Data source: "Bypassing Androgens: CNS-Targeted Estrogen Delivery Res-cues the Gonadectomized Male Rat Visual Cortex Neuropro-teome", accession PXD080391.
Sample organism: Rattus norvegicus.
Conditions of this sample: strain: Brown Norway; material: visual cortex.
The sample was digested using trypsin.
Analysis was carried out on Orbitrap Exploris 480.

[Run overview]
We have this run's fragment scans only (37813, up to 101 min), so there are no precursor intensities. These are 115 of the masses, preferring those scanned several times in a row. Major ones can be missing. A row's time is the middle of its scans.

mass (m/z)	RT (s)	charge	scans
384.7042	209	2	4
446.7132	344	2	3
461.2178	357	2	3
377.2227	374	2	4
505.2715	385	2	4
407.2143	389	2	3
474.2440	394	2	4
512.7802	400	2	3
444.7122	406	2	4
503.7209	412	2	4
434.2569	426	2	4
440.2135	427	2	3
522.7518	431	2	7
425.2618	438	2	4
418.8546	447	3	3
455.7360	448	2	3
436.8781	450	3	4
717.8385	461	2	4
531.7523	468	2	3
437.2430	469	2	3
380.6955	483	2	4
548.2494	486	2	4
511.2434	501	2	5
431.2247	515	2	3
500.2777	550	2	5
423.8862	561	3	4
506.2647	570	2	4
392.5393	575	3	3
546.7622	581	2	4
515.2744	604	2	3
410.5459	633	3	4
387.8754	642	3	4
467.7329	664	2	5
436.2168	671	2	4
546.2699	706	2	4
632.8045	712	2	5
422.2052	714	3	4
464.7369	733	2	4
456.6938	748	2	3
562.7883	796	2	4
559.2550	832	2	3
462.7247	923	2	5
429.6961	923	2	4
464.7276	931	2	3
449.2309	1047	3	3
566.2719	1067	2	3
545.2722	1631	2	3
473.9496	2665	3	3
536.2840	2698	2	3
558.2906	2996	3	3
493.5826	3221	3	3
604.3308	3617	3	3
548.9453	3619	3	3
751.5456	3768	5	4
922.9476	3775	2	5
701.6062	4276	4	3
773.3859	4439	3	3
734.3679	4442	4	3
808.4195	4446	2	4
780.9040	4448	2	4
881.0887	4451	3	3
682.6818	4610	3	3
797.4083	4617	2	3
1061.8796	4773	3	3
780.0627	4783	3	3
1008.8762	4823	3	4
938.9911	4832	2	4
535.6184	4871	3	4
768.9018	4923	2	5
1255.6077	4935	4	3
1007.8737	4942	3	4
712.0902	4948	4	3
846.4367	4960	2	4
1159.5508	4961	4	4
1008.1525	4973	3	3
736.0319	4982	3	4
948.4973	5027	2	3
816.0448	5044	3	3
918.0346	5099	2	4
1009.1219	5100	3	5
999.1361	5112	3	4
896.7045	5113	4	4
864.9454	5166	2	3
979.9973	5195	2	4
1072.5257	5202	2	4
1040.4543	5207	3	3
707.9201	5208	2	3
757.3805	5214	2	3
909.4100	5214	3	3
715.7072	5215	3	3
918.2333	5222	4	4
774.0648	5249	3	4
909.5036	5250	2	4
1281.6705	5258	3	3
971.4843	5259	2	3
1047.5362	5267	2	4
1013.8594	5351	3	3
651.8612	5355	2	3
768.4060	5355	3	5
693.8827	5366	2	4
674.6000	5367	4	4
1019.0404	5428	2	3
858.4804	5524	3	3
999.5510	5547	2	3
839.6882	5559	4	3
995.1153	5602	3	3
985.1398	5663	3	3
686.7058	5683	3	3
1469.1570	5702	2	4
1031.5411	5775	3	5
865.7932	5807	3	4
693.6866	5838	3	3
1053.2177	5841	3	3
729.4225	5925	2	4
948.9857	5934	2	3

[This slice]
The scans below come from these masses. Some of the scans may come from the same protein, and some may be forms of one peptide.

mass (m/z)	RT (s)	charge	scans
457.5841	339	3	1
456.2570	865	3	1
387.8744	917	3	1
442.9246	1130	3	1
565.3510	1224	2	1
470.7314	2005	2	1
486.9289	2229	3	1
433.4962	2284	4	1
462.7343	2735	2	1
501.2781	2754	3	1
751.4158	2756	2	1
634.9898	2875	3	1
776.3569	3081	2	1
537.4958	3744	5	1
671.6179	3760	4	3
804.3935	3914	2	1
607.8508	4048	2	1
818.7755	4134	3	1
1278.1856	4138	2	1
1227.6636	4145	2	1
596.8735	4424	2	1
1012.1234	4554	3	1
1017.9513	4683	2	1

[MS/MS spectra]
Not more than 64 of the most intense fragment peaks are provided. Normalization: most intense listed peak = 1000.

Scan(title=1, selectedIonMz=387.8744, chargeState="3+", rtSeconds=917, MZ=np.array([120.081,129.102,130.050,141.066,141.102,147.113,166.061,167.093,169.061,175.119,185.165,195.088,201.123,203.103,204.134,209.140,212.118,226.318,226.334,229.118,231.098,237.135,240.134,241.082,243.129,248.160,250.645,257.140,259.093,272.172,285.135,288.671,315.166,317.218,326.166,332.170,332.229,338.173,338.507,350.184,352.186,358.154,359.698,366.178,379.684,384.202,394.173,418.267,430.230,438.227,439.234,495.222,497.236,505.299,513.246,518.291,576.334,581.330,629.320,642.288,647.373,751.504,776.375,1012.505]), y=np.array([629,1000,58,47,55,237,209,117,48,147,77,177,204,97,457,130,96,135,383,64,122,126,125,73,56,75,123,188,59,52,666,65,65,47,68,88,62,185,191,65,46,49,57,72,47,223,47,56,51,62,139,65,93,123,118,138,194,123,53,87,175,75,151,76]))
Likeliest peptide: QGVTEAAEKTK (probable)
Source protein: Beta-synuclein (Sncb, Q63754) (or a close relative)
Ions assigned: 129.102 = y1-H2O; 147.113 = y1; 169.061 = b2-NH3; 248.160 = y2; 288.671 = y5++; 430.230 = y8-H2O++; 439.234 = y8++; 497.236 = b5-H2O; 505.299 = y4; 576.334 = y5; 647.373 = y6
Probable second peptide in the scan: FHVEEEGKGK, 3+, precursor 387.20. Ions: 204.134 = y2; 285.135 = b2; 332.229 = y3; 384.202 = b3; 513.246 = b4; 518.291 = y5; 642.288 = b5; 776.375 = y7; 1012.505 = y9

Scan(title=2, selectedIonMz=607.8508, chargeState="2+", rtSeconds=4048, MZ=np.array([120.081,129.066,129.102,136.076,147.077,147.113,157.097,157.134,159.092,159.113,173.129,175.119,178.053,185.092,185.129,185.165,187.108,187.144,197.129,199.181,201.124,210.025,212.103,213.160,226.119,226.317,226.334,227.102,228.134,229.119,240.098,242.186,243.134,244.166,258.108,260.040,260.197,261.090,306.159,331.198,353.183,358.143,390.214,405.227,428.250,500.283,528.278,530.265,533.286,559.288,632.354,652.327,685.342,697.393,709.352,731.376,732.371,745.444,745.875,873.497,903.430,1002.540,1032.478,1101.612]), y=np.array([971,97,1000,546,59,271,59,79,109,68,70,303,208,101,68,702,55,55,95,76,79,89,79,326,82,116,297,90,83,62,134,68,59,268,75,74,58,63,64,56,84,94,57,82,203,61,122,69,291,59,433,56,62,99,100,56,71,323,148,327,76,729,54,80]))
Likeliest peptide: LVEQLVQVMR (secure)
Source protein: Peptide deformylase (Pdf, F1LVY9)
Ions assigned: 175.119 = y1; 185.165 = a2; 213.160 = b2; 306.159 = y2; 405.227 = y3; 533.286 = y4; 632.354 = y5; 745.444 = y6; 873.497 = y7; 1002.540 = y8; 1101.612 = y9

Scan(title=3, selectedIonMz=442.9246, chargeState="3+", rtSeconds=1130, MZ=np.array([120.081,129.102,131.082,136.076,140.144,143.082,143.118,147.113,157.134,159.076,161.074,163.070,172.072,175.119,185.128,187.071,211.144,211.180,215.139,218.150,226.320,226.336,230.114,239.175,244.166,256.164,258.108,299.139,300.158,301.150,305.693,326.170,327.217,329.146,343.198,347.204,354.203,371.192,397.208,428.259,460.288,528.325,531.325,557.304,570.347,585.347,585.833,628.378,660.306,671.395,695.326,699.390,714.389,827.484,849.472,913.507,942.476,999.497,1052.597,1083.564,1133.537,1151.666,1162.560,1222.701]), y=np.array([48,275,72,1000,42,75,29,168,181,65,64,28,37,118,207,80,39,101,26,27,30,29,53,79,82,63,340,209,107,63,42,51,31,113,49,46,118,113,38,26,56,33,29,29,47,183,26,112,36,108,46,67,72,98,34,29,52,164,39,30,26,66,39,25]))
Likeliest peptide: SAVRREPALATR (probable)
Source protein: Microtubule-associated protein 1S (Map1s, P0C5W1)
Ions assigned: 131.082 = a2; 159.076 = b2; 175.119 = y1; 347.204 = y3; 460.288 = y4; 531.325 = y5; 570.347 = b5; 628.378 = y6; 671.395 = a6; 699.390 = b6; 849.472 = b8-H2O; 1052.597 = y9-NH3; 1151.666 = y10-NH3; 1222.701 = y11-NH3
Probable second peptide in the scan: YYGGGNEGGRAPK, 3+, precursor 442.55. Ions: 147.113 = y1; 244.166 = y2; 528.325 = y5; 585.347 = y6; 714.389 = y7; 942.476 = y10; 999.497 = y11; 1162.560 = y12

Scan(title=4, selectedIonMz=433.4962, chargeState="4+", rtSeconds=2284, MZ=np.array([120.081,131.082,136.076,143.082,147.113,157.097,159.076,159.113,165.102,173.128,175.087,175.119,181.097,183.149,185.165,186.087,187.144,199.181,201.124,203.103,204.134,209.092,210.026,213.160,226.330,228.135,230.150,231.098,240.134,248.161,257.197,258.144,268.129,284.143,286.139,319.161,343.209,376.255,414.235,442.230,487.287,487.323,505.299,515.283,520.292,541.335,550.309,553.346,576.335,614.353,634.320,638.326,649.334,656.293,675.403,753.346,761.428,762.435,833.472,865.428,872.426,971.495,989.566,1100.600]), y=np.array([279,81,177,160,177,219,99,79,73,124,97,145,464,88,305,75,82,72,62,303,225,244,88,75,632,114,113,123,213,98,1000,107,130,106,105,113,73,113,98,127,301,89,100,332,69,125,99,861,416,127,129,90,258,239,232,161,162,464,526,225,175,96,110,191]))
Likeliest peptide: TKEGVVQGVASVAEKTK (secure)
Source protein: Beta-synuclein (Sncb, Q63754)
Ions assigned: 147.113 = y1; 228.135 = internal GVA; 230.150 = b2; 248.161 = y2; 258.144 = b5++; 268.129 = internal EGV-H2O; 286.139 = internal EGV; 376.255 = y3; 414.235 = internal KEGV; 487.287 = y4-H2O; 505.299 = y4; 515.283 = b5; 550.309 = y11-H2O++; 576.335 = y5; 614.353 = b6; 675.403 = y6; 762.435 = y7; 833.472 = y8; 989.566 = y10; 1100.600 = y11-NH3

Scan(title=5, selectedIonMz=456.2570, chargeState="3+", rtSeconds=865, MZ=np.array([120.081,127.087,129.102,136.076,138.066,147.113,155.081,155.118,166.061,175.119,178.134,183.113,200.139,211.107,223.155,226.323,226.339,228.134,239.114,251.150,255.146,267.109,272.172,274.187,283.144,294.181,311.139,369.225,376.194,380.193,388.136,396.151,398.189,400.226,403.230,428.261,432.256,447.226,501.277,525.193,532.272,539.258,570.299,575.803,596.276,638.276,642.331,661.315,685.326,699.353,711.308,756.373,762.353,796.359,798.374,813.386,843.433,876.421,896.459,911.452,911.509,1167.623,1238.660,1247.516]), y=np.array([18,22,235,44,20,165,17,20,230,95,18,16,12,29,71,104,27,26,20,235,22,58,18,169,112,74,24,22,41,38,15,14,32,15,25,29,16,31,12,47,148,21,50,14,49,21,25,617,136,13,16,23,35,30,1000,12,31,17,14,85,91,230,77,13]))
Likeliest peptide: KAPARPSSASAAPR (probable)
Source protein: Microtubule-associated protein 1S (Map1s, P0C5W1)
Ions assigned: 175.119 = y1; 183.113 = b2-NH3; 200.139 = b2; 255.146 = y2-NH3; 272.172 = y2; 501.277 = y5; 575.803 = y12-NH3++; 843.433 = y9; 1167.623 = y12; 1238.660 = y13
Probable second peptide in the scan: IHEEEVR, 2+, precursor 456.23. Ions: 251.150 = b2; 274.187 = y2; 380.193 = b3; 403.230 = y3; 532.272 = y4; 638.276 = b5; 661.315 = y5; 798.374 = y6

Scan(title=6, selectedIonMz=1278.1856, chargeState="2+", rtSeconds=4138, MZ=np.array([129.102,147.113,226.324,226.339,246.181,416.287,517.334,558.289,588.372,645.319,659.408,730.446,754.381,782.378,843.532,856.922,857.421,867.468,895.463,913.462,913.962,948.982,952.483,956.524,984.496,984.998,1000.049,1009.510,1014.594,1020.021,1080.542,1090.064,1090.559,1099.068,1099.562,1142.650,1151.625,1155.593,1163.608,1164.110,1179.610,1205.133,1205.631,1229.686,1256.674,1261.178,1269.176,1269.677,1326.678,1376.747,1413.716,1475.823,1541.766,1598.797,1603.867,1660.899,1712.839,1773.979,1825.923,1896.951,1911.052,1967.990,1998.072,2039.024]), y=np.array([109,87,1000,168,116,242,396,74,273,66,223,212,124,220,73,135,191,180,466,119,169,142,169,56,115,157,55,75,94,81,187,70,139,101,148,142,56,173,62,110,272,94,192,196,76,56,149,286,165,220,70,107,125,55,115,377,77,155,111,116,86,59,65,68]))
Likeliest peptide: TKEQASHLGGAVFSGAGNIAAATGLVK (secure)
Source protein: Beta-synuclein (Sncb, Q63754)
Ions assigned: 129.102 = y1-H2O; 147.113 = y1; 246.181 = y2; 416.287 = y4; 517.334 = y5; 558.289 = b5; 588.372 = y6; 645.319 = b6; 659.408 = y7; 730.446 = y8; 754.381 = a7; 782.378 = b7; 843.532 = y9; 856.922 = b18++; 857.421 = b18++ isotope; 867.468 = a8; 895.463 = b8; 913.462 = b19++; 913.962 = b19++ isotope; 948.982 = b20++; 952.483 = b9; 984.496 = b21++; 984.998 = b21++ isotope; 1009.510 = b10; 1014.594 = y11; 1020.021 = b22++; 1080.542 = b11; 1142.650 = y13; 1155.593 = b25++; 1163.608 = y25++; 1164.110 = y25++ isotope; 1179.610 = b12; 1205.133 = b26++; 1205.631 = b26++ isotope; 1229.686 = y14; 1269.176 = p-H2O++; 1269.677 = p-NH3++; 1326.678 = b13; 1376.747 = y15; 1413.716 = b14; 1475.823 = y16; 1541.766 = b16; 1598.797 = b17; 1603.867 = y18; 1660.899 = y19; 1712.839 = b18; 1773.979 = y20; 1825.923 = b19; 1896.951 = b20; 1911.052 = y21; 1967.990 = b21; 1998.072 = y22; 2039.024 = b22

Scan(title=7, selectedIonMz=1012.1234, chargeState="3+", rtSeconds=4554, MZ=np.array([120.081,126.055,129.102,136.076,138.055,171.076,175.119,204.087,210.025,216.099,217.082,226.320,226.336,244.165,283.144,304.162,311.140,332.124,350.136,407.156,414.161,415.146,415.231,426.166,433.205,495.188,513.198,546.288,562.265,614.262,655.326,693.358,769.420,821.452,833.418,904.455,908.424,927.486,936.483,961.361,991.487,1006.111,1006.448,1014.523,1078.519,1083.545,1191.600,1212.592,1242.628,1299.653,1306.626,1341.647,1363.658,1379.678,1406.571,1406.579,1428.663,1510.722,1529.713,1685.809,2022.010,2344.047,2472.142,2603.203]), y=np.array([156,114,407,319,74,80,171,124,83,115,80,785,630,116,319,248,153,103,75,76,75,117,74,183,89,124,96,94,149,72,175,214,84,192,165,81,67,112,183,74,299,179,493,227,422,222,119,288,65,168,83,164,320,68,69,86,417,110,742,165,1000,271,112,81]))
Likeliest peptide: none found
A peptide near this m/z would explain some peaks: YFDSFGDLSSASAIM(ox)GNPK, 2+, precursor 1011.96. Ions: 244.165 = y2; 311.140 = b2; 415.231 = y4; 426.166 = b3; 513.198 = b4; 562.265 = y5; 833.418 = y8; 904.455 = y9; 991.487 = y10; 1078.519 = y11; 1191.600 = y12; 1306.626 = y13; 1363.658 = y14; 1510.722 = y15

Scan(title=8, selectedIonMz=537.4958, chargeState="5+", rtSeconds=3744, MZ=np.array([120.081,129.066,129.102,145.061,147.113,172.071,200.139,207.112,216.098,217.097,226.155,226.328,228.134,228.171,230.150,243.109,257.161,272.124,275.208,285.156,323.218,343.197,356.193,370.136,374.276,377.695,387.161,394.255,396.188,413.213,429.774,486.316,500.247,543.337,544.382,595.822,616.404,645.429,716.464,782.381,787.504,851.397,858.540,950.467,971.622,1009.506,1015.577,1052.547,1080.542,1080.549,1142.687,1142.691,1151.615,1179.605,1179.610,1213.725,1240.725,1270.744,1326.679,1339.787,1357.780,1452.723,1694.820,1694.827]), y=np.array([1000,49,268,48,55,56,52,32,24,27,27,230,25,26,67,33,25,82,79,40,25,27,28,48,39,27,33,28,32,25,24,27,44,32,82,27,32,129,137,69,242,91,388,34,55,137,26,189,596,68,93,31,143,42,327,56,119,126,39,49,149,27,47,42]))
Against scan 6, this peptide measures about 128.09 Da heavier. The peaks in common include scan 6's b7, b10, b11, b12, b13 and y1. Shifted by that mass: scan 6's y2 to 374.276 (y3 here), y4 to 544.382 (y5 here), y5 to 645.429 (y6 here), y6 to 716.464 (y7 here), y7 to 787.504 (y8 here).
Likeliest peptide: TKEQASHLGGAVFSGAGNIAAATGLVKK (secure)
Source protein: Beta-synuclein (Sncb, Q63754)
Ions assigned: 120.081 = imm. F; 129.066 = internal GA; 129.102 = y1-H2O; 145.061 = internal SG; 147.113 = y1; 172.071 = internal GN; 200.139 = internal NI-CO; 216.098 = internal SGA; 228.134 = internal NI; 228.171 = internal VK; 230.150 = b2; 243.109 = internal AGN; 275.208 = y2; 285.156 = internal GNI; 323.218 = y6++; 343.197 = internal ATGL; 356.193 = internal AGNI; 374.276 = y3; 394.255 = y8++; 429.774 = y9++; 486.316 = y10++; 543.337 = y11++; 544.382 = y5; 645.429 = y6; 716.464 = y7; 782.381 = b7; 787.504 = y8; 858.540 = y9; 971.622 = y10; 1009.506 = b10; 1052.547 = a11; 1080.542 = b11; 1142.691 = y12; 1151.615 = a12; 1179.610 = b12; 1213.725 = y13; 1270.744 = y14; 1326.679 = b13; 1357.780 = y15; 1452.723 = b15-H2O; 1694.827 = b18-H2O

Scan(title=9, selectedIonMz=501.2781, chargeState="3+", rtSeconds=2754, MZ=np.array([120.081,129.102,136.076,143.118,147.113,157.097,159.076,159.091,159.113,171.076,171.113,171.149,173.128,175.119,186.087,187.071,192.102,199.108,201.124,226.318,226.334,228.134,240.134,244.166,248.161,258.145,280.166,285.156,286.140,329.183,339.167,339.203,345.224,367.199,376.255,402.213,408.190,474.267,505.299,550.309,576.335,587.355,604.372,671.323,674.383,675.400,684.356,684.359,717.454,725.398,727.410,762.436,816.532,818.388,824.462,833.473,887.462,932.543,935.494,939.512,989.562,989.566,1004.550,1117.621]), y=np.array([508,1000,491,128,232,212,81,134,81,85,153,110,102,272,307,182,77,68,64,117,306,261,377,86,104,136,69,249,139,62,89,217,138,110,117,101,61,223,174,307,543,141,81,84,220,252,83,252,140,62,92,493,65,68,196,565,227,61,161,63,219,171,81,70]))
Relative to scan 4, the neutral mass is about 229.14 Da lighter. Shared peaks include that scan's y2, y3, y4, y5, y6, y7, y8 and y10. Moved by the same mass: that scan's b5 to 286.140 (b3 here).
Likeliest peptide: EGVVQGVASVAEKTK (secure)
Source protein: Beta-synuclein (Sncb, Q63754)
Ions assigned: 129.102 = y1-H2O; 147.113 = y1; 159.076 = a2; 187.071 = b2; 228.134 = internal GVA; 248.161 = y2; 258.145 = a3; 285.156 = internal VQG; 286.140 = b3; 329.183 = internal AEK; 367.199 = b4-H2O; 376.255 = y3; 505.299 = y4; 550.309 = y11-H2O++; 576.335 = y5; 675.400 = y6; 762.436 = y7; 833.473 = y8; 932.543 = y9; 989.562 = y10; 1117.621 = y11

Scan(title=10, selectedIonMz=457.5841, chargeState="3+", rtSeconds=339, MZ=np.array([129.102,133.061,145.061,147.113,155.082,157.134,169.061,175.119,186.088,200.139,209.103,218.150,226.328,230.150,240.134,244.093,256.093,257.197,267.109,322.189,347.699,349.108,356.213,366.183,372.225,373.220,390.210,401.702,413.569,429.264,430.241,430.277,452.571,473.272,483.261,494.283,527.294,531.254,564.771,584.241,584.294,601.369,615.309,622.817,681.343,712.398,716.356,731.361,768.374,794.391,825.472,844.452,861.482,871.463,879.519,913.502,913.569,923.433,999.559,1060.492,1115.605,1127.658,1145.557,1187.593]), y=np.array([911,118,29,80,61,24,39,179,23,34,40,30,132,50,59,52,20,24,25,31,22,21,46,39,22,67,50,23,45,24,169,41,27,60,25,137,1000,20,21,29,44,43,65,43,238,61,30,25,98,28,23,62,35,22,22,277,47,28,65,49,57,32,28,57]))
Likeliest peptide: DQKKDTKPGPTR (secure)
Source protein: Microtubule-associated protein 1S (Map1s, P0C5W1)
Ions assigned: 175.119 = y1; 244.093 = b2; 372.225 = internal KKD; 373.220 = y3; 430.241 = y4; 473.272 = internal KKDT; 483.261 = b4-NH3; 527.294 = y5; 615.309 = b5; 716.356 = b6; 844.452 = b7; 871.463 = y8; 999.559 = y9; 1127.658 = y10

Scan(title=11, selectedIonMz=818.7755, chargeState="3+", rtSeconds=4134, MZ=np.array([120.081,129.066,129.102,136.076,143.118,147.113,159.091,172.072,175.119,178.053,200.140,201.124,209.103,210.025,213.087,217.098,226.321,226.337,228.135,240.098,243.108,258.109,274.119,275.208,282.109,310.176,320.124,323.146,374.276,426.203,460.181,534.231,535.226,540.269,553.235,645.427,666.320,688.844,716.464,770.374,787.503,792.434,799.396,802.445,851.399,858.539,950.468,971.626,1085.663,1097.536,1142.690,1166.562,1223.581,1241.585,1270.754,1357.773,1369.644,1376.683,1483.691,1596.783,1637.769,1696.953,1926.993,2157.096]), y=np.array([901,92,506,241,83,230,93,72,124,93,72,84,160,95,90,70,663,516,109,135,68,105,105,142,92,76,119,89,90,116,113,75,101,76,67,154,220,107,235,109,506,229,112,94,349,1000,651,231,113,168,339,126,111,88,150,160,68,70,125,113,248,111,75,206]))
Against scan 8, this peptide measures about 229.14 Da lighter. Shared peaks include that scan's y6, y7, y8, y9, y10, y12, y14 and y15. Moved by the same mass: scan 8's b7 to 553.235 (b5 here), b11 to 851.399 (b9 here), b12 to 950.468 (b10 here), b13 to 1097.536 (b11 here).
Likeliest peptide: EQASHLGGAVFSGAGNIAAATGLVKK (secure)
Source protein: Beta-synuclein (Sncb, Q63754)
Ions assigned: 120.081 = imm. F; 129.066 = internal GA; 129.102 = y1-H2O; 147.113 = y1; 172.072 = internal GN; 200.140 = internal NI-CO; 228.135 = internal NI; 240.098 = b2-H2O; 243.108 = internal AGN; 258.109 = b2; 275.208 = y2; 374.276 = y3; 426.203 = b9++; 535.226 = b5-H2O; 540.269 = b11-H2O++; 553.235 = b5; 645.427 = y6; 666.320 = b6; 716.464 = y7; 787.503 = y8; 851.399 = b9; 858.539 = y9; 950.468 = b10; 971.626 = y10; 1085.663 = y11; 1097.536 = b11; 1142.690 = y12; 1166.562 = b12-H2O; 1223.581 = b13-H2O; 1241.585 = b13; 1270.754 = y14; 1357.773 = y15; 1369.644 = b15; 1483.691 = b16; 1596.783 = b17

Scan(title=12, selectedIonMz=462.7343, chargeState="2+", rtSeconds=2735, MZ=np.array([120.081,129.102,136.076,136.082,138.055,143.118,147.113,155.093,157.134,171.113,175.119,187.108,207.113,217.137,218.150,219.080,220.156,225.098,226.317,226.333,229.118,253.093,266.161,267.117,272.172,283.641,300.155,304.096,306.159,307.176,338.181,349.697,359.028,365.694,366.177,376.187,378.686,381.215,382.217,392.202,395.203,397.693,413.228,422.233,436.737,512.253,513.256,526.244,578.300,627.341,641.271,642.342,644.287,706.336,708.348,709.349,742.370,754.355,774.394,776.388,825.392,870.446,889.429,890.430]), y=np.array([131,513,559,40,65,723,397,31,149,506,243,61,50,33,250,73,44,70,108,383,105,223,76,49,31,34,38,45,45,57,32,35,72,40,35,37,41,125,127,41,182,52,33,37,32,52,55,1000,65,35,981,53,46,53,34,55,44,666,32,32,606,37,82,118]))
Likeliest peptide: VAIDMGYR (secure)
Source protein: Aldo-keto reductase family 1 member B1 (Akr1b1, P07943)
Ions assigned: 136.076 = imm. Y; 143.118 = a2; 171.113 = b2; 175.119 = y1; 229.118 = internal ID; 300.155 = internal AID; 304.096 = internal DMG; 338.181 = y2; 381.215 = b4-H2O; 395.203 = y3; 512.253 = b5-H2O; 526.244 = y4; 641.271 = y5; 754.355 = y6; 825.392 = y7

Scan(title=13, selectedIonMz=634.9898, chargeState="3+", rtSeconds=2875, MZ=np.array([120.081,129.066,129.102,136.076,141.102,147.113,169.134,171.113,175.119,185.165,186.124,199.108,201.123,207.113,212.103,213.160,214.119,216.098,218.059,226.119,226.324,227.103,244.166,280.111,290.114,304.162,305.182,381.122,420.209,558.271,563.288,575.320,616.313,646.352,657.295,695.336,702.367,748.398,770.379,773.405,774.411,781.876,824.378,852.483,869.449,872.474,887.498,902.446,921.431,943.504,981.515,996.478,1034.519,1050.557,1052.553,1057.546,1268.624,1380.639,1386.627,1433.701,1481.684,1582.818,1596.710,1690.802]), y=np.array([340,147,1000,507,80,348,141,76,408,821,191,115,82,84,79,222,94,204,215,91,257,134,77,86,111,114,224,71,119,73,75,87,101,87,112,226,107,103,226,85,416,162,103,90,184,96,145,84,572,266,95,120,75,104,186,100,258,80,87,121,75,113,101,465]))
Likeliest peptide: VIQEGRGELPEFQDGTK (secure)
Source protein: AH receptor-interacting protein (Aip, Q5FWY5)
Ions assigned: 120.081 = imm. F; 129.102 = y1-H2O; 147.113 = y1; 185.165 = a2; 213.160 = b2; 305.182 = y3; 420.209 = y4; 695.336 = y6; 781.876 = y14++; 824.378 = y7; 869.449 = b8; 902.446 = y16++; 921.431 = y8; 1034.519 = y9; 1433.701 = y13; 1690.802 = y15

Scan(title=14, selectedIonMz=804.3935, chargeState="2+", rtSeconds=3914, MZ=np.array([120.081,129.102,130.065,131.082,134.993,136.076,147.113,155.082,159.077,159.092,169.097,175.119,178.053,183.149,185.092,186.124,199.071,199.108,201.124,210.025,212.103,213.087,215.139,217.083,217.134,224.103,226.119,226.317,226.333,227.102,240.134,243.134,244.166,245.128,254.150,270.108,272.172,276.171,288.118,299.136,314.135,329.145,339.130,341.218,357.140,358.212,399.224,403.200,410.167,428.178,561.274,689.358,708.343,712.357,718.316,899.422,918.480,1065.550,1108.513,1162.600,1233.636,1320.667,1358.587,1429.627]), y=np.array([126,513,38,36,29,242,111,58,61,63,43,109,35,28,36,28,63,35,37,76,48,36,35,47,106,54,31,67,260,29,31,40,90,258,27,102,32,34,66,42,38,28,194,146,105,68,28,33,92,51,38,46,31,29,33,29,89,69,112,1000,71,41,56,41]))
Likeliest peptide: ESASAPFIPFSGGGQR (secure)
Source protein: Tether containing UBX domain for GLUT4 (Aspscr1, A6HLH6)
Ions assigned: 120.081 = imm. F; 175.119 = y1; 199.071 = b2-H2O; 217.083 = b2; 270.108 = b3-H2O; 288.118 = b3; 357.140 = b4-H2O; 358.212 = internal PFI; 403.200 = y8++; 428.178 = b5-H2O; 561.274 = y6; 708.343 = y7; 918.480 = y9; 1065.550 = y10; 1162.600 = y11; 1233.636 = y12; 1320.667 = y13

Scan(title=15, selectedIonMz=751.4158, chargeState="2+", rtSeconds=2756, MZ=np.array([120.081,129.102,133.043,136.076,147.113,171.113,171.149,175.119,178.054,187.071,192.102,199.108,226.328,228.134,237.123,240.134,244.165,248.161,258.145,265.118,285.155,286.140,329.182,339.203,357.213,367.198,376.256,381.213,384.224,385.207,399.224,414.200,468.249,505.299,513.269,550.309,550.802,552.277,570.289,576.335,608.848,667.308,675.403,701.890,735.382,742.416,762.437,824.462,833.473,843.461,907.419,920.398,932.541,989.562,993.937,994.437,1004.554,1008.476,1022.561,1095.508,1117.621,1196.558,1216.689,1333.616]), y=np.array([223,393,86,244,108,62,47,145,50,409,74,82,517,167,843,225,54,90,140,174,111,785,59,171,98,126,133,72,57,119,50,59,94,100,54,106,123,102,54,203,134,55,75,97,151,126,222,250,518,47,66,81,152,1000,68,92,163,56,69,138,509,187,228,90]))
Same neutral mass as scan 9, in a different charge state and at about the same time. Recurring here: scan 9's y4, y5, y6, y7, y8, y9, y10 and y11.
Likeliest peptide: EGVVQGVASVAEKTK (secure)
Source protein: Beta-synuclein (Sncb, Q63754)
Ions assigned: 129.102 = y1-H2O; 147.113 = y1; 171.113 = internal VA; 187.071 = b2; 228.134 = internal VQ; 248.161 = y2; 258.145 = a3; 285.155 = internal VQG; 286.140 = b3; 329.182 = internal AEK; 357.213 = a4; 367.198 = b4-H2O; 376.256 = y3; 384.224 = internal GVVQ; 385.207 = b4; 505.299 = y4; 513.269 = b5; 550.309 = y11-H2O++; 550.802 = y11-NH3++; 552.277 = b6-H2O; 570.289 = b6; 576.335 = y5; 608.848 = y12++; 675.403 = y6; 742.416 = p-H2O++; 762.437 = y7; 833.473 = y8; 932.541 = y9; 989.562 = y10; 1117.621 = y11; 1216.689 = y12
Probable second peptide in the scan: TYFSC(cam)TSAHTSTGDGTAMVTR, 3+, precursor 751.00. Ions: 175.119 = y1; 265.118 = b2; 735.382 = y7; 1008.476 = y10; 1095.508 = y11; 1196.558 = y12; 1333.616 = y13

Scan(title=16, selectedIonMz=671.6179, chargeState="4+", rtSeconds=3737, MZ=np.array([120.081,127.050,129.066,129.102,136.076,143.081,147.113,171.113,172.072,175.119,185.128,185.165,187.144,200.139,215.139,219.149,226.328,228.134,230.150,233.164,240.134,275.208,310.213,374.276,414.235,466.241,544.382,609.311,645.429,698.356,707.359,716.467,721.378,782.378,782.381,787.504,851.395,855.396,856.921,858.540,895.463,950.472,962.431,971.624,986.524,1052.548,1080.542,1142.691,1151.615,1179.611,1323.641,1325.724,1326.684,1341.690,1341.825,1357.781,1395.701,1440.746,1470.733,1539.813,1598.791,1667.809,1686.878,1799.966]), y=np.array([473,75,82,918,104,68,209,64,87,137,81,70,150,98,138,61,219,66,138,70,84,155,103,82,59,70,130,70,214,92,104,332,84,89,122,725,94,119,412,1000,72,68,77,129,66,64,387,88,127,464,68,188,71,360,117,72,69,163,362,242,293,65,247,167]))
Same neutral mass as scan 8, at another charge and at about the same time. The peaks in common include scan 8's y5, y6, y7, y8, y9, y10, y12 and y15.
Likeliest peptide: TKEQASHLGGAVFSGAGNIAAATGLVKK (secure)
Source protein: Beta-synuclein (Sncb, Q63754)
Ions assigned: 120.081 = imm. F; 129.066 = internal GA; 129.102 = y1-H2O; 143.081 = internal AA; 147.113 = y1; 171.113 = internal LG; 172.072 = internal GN; 185.128 = internal IA; 200.139 = internal NI-CO; 228.134 = internal NI; 230.150 = b2; 275.208 = y2; 374.276 = y3; 544.382 = y5; 609.311 = b19+++; 645.429 = y6; 698.356 = b14-H2O++; 707.359 = b14++; 716.467 = y7; 782.378 = b7; 787.504 = y8; 856.921 = b18++; 858.540 = y9; 895.463 = b8; 971.624 = y10; 1052.548 = a11; 1080.542 = b11; 1142.691 = y12; 1151.615 = a12; 1179.611 = b12; 1326.684 = b13; 1357.781 = y15; 1395.701 = b14-H2O; 1470.733 = b15; 1598.791 = b17

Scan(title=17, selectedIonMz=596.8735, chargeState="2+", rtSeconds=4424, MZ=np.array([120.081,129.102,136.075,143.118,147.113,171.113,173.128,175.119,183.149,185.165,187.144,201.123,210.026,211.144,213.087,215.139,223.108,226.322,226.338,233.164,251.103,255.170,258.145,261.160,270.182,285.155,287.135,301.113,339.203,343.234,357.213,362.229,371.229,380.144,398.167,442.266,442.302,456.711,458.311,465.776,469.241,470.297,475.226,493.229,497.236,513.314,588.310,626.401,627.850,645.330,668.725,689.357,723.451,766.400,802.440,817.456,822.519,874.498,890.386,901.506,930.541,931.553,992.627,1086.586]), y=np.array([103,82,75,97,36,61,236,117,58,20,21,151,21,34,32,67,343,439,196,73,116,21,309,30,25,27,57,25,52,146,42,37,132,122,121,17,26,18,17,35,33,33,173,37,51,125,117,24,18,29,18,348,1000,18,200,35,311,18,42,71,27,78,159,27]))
Likeliest peptide: SLGIVPLPLQR (secure)
Source protein: Microtubule-associated protein 1S (Map1s, P0C5W1)
Ions assigned: 173.128 = a2; 175.119 = y1; 201.123 = b2; 258.145 = b3; 270.182 = internal GIV; 339.203 = internal PLQ; 343.234 = a4; 362.229 = y6++; 371.229 = b4; 442.302 = a5; 470.297 = b5; 513.314 = y4; 626.401 = y5; 723.451 = y6; 822.519 = y7; 992.627 = y9

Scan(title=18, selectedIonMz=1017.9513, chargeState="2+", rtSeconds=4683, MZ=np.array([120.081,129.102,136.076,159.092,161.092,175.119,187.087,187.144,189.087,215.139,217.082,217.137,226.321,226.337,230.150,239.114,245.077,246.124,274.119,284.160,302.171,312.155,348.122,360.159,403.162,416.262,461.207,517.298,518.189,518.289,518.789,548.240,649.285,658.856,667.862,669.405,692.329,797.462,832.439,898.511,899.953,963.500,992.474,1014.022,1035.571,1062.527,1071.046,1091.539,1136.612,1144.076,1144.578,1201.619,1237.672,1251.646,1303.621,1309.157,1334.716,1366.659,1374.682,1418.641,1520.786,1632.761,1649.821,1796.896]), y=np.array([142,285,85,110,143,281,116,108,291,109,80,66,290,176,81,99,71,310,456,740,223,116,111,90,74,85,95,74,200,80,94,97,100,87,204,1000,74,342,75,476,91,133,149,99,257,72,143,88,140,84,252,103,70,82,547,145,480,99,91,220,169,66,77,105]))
Likeliest peptide: SWEDVDPDVC(cam)SLDEQLK (secure)
Source protein: Microtubule-associated protein 1S (Map1s, P0C5W1)
Ions assigned: 129.102 = y1-H2O; 159.092 = imm. W; 246.124 = a2; 274.119 = b2; 312.155 = internal VDP; 403.162 = b3; 517.298 = y4; 518.189 = b4; 832.439 = y7; 992.474 = y8; 1091.539 = y9; 1303.621 = y11; 1418.641 = y12
Probable second peptide in the scan: STLMDTLFNTKFEGEPTTHTQPGVQLR, 3+, precursor 1016.84. Ions: 175.119 = y1; 189.087 = b2; 302.171 = b3; 416.262 = y3; 548.240 = b5; 649.285 = b6; 669.405 = y6; 797.462 = y7; 898.511 = y8; 1035.571 = y9; 1136.612 = y10; 1237.672 = y11; 1334.716 = y12; 1520.786 = y14; 1649.821 = y15; 1796.896 = y16

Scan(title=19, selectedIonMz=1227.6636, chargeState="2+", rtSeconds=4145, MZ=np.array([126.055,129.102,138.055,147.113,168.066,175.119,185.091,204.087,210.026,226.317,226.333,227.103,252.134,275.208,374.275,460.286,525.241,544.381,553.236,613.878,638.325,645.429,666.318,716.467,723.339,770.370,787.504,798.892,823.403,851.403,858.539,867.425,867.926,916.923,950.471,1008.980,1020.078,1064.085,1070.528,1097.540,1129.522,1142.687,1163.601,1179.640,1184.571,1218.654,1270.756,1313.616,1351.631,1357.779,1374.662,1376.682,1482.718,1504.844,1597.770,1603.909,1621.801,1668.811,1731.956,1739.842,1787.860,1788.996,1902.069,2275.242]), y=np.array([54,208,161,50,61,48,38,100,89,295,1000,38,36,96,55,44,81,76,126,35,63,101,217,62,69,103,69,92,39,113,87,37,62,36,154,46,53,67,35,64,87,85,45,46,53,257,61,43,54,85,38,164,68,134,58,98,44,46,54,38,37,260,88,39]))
The same neutral mass as scan 11, in a different charge state and at about the same time. The peaks in common include that scan's y3, y6, y7, y8, y9, y12, y14 and y15.
Likeliest peptide: EQASHLGGAVFSGAGNIAAATGLVKK (secure)
Source protein: Beta-synuclein (Sncb, Q63754)
Ions assigned: 129.102 = y1-H2O; 147.113 = y1; 275.208 = y2; 374.275 = y3; 525.241 = a5; 544.381 = y5; 553.236 = b5; 638.325 = a6; 645.429 = y6; 666.318 = b6; 716.467 = y7; 723.339 = b7; 787.504 = y8; 798.892 = b17++; 823.403 = a9; 851.403 = b9; 858.539 = y9; 950.471 = b10; 1020.078 = y22++; 1097.540 = b11; 1142.687 = y12; 1184.571 = b12; 1218.654 = p-H2O++; 1270.756 = y14; 1351.631 = b15-H2O; 1357.779 = y15; 1504.844 = y16; 1603.909 = y17; 1731.956 = y19; 1788.996 = y20; 1902.069 = y21

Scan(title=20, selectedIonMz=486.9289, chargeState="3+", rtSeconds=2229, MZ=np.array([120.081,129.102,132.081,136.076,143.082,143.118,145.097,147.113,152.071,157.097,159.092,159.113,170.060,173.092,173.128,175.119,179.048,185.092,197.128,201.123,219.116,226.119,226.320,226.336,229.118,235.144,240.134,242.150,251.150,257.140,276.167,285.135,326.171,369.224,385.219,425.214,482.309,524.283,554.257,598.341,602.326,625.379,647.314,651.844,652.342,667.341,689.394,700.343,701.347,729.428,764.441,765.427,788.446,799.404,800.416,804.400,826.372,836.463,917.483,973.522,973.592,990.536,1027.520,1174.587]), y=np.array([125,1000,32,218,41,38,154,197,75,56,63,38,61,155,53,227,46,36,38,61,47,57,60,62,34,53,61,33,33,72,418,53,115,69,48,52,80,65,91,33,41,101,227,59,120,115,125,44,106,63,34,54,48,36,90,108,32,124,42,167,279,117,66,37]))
Likeliest peptide: GVKEQLHLYDTR (secure)
Source protein: NFKB inhibitor interacting Ras-like 1 (Nkiras1, A0A8I6APQ3)
Ions assigned: 129.102 = a2; 136.076 = imm. Y; 157.097 = b2; 175.119 = y1; 276.167 = y2; 524.283 = b5-H2O; 554.257 = y4; 651.844 = y10++; 667.341 = y5; 804.400 = y6; 917.483 = y7; 1174.587 = y9

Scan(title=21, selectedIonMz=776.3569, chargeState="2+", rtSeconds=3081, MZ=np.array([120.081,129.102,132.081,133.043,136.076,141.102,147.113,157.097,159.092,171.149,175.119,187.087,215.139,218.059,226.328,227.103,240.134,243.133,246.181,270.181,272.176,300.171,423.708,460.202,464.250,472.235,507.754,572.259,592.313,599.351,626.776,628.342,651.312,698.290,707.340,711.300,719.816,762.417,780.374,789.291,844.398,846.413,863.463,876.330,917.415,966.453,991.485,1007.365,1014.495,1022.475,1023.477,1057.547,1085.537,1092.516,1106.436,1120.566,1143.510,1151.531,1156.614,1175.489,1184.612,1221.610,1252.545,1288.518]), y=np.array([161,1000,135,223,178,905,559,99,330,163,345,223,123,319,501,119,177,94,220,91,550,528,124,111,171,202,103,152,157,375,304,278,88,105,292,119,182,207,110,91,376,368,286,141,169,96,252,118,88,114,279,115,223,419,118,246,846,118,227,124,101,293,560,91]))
Likeliest peptide: LWC(cam)TFHDQSMVK (secure)
Source protein: Aldo-keto reductase family 1 member B1 (Akr1b1, P07943)
Ions assigned: 120.081 = imm. F; 129.102 = y1-H2O; 133.043 = imm. C(cam); 147.113 = y1; 159.092 = imm. W; 246.181 = y2; 272.176 = a2; 300.171 = b2; 460.202 = b3; 464.250 = y4; 592.313 = y5; 626.776 = y10++; 707.340 = y6; 711.300 = y11-NH3++; 719.816 = y11++; 844.398 = y7; 1092.516 = y9; 1175.489 = b9; 1252.545 = y10; 1288.518 = b10-H2O
Probable second peptide in the scan: RPVSGEYGPAAVPEC(cam)EPGLGER, 3+, precursor 776.38. Ions: 175.119 = y1; 628.342 = y6; 846.413 = b8; 917.415 = y8; 1014.495 = b10; 1085.537 = b11; 1143.510 = y10; 1184.612 = b12

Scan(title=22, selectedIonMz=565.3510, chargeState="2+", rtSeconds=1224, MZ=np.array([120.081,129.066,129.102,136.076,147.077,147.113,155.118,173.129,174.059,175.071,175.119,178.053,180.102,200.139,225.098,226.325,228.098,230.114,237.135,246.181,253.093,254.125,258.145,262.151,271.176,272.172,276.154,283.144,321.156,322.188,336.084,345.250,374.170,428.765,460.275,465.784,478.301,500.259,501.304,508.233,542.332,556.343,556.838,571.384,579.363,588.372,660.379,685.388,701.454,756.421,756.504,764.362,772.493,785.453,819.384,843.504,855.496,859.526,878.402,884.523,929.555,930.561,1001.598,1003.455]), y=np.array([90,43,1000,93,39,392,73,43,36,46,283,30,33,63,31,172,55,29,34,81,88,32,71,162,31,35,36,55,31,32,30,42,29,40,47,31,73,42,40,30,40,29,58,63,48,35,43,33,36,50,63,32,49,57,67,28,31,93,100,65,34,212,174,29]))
Likeliest peptide: KAASALKDVVK (secure)
Source protein: Protein disulfide-isomerase A6 (Pdia6, Q63081)
Ions assigned: 129.102 = y1-H2O; 147.113 = y1; 200.139 = b2; 230.114 = internal AAS; 246.181 = y2; 271.176 = b3; 345.250 = y3; 460.275 = y4; 465.784 = y9++; 501.304 = y10++; 542.332 = b6; 556.343 = p-H2O++; 556.838 = p-NH3++; 588.372 = y5; 701.454 = y6; 772.493 = y7; 785.453 = b8; 859.526 = y8; 884.523 = b9; 930.561 = y9; 1001.598 = y10

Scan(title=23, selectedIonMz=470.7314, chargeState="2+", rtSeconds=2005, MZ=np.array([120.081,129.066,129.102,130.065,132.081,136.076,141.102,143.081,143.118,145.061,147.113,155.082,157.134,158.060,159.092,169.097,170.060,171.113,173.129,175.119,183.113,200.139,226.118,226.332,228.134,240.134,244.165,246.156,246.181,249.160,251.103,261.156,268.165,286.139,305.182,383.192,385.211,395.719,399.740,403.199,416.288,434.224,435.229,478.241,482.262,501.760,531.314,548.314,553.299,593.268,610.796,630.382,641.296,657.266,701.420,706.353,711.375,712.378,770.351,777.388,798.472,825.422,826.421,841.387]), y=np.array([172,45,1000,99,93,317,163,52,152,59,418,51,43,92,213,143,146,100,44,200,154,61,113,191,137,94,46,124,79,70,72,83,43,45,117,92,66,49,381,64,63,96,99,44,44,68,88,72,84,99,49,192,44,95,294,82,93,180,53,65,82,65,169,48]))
Compared with scan 12, the neutral mass is about 15.99 Da heavier. Shared peaks include scan 12's b2 and y1. Moved by the same mass: scan 12's y5 to 657.266, y6 to 770.351, y7 to 841.387.
Likeliest peptide: VAIDM(ox)GYR (probable)
Source protein: Aldo-keto reductase family 1 member B1 (Akr1b1, P07943)
Ions assigned: 136.076 = imm. Y; 143.118 = a2; 171.113 = b2; 175.119 = y1; 478.241 = y4-CH4SO; 482.262 = b5-CH4SO; 593.268 = y5-CH4SO; 657.266 = y5; 706.353 = y6-CH4SO; 770.351 = y6; 777.388 = y7-CH4SO; 841.387 = y7

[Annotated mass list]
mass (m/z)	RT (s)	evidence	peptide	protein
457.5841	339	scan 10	DQKKDTKPGPTR	Map1s
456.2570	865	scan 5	KAPARPSSASAAPR	Map1s
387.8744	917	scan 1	QGVTEAAEKTK	Sncb (or a close relative)
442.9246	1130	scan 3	SAVRREPALATR	Map1s
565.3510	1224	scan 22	KAASALKDVVK	Pdia6
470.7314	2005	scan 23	VAIDM(ox)GYR	Akr1b1
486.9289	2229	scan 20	GVKEQLHLYDTR	Nkiras1
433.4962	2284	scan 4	TKEGVVQGVASVAEKTK	Sncb
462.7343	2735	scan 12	VAIDMGYR	Akr1b1
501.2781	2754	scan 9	EGVVQGVASVAEKTK	Sncb
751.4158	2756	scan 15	EGVVQGVASVAEKTK	Sncb
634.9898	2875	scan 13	VIQEGRGELPEFQDGTK	Aip
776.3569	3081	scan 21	LWC(cam)TFHDQSMVK	Akr1b1
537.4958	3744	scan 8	TKEQASHLGGAVFSGAGNIAAATGLVKK	Sncb
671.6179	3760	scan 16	TKEQASHLGGAVFSGAGNIAAATGLVKK	Sncb
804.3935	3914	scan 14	ESASAPFIPFSGGGQR	Aspscr1
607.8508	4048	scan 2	LVEQLVQVMR	Pdf
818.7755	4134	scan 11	EQASHLGGAVFSGAGNIAAATGLVKK	Sncb
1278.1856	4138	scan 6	TKEQASHLGGAVFSGAGNIAAATGLVK	Sncb
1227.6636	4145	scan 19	EQASHLGGAVFSGAGNIAAATGLVKK	Sncb
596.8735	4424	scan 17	SLGIVPLPLQR	Map1s
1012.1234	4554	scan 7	unassigned	-
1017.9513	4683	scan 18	SWEDVDPDVC(cam)SLDEQLK	Map1s

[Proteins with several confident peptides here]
- Scans 1, 4, 6, 8, 9, 11, 15, 16 and 19: 6 peptides of Beta-synuclein (Sncb, Q63754). These scans cover residues 24-34 and 44-86 of its 137 residues. 1 of the peptides could also come from a close relative.
- Scans 3, 5, 10, 17 and 18: 5 peptides of Microtubule-associated protein 1S (Map1s, P0C5W1). These scans cover residues 45-61, 357-367, 487-510 and 778-791 of its 972 residues.
- Scans 12, 21 and 23: 2 peptides of Aldo-keto reductase family 1 member B1 (Akr1b1, P07943). These scans cover residues 34-41 and 79-90 of its 316 residues.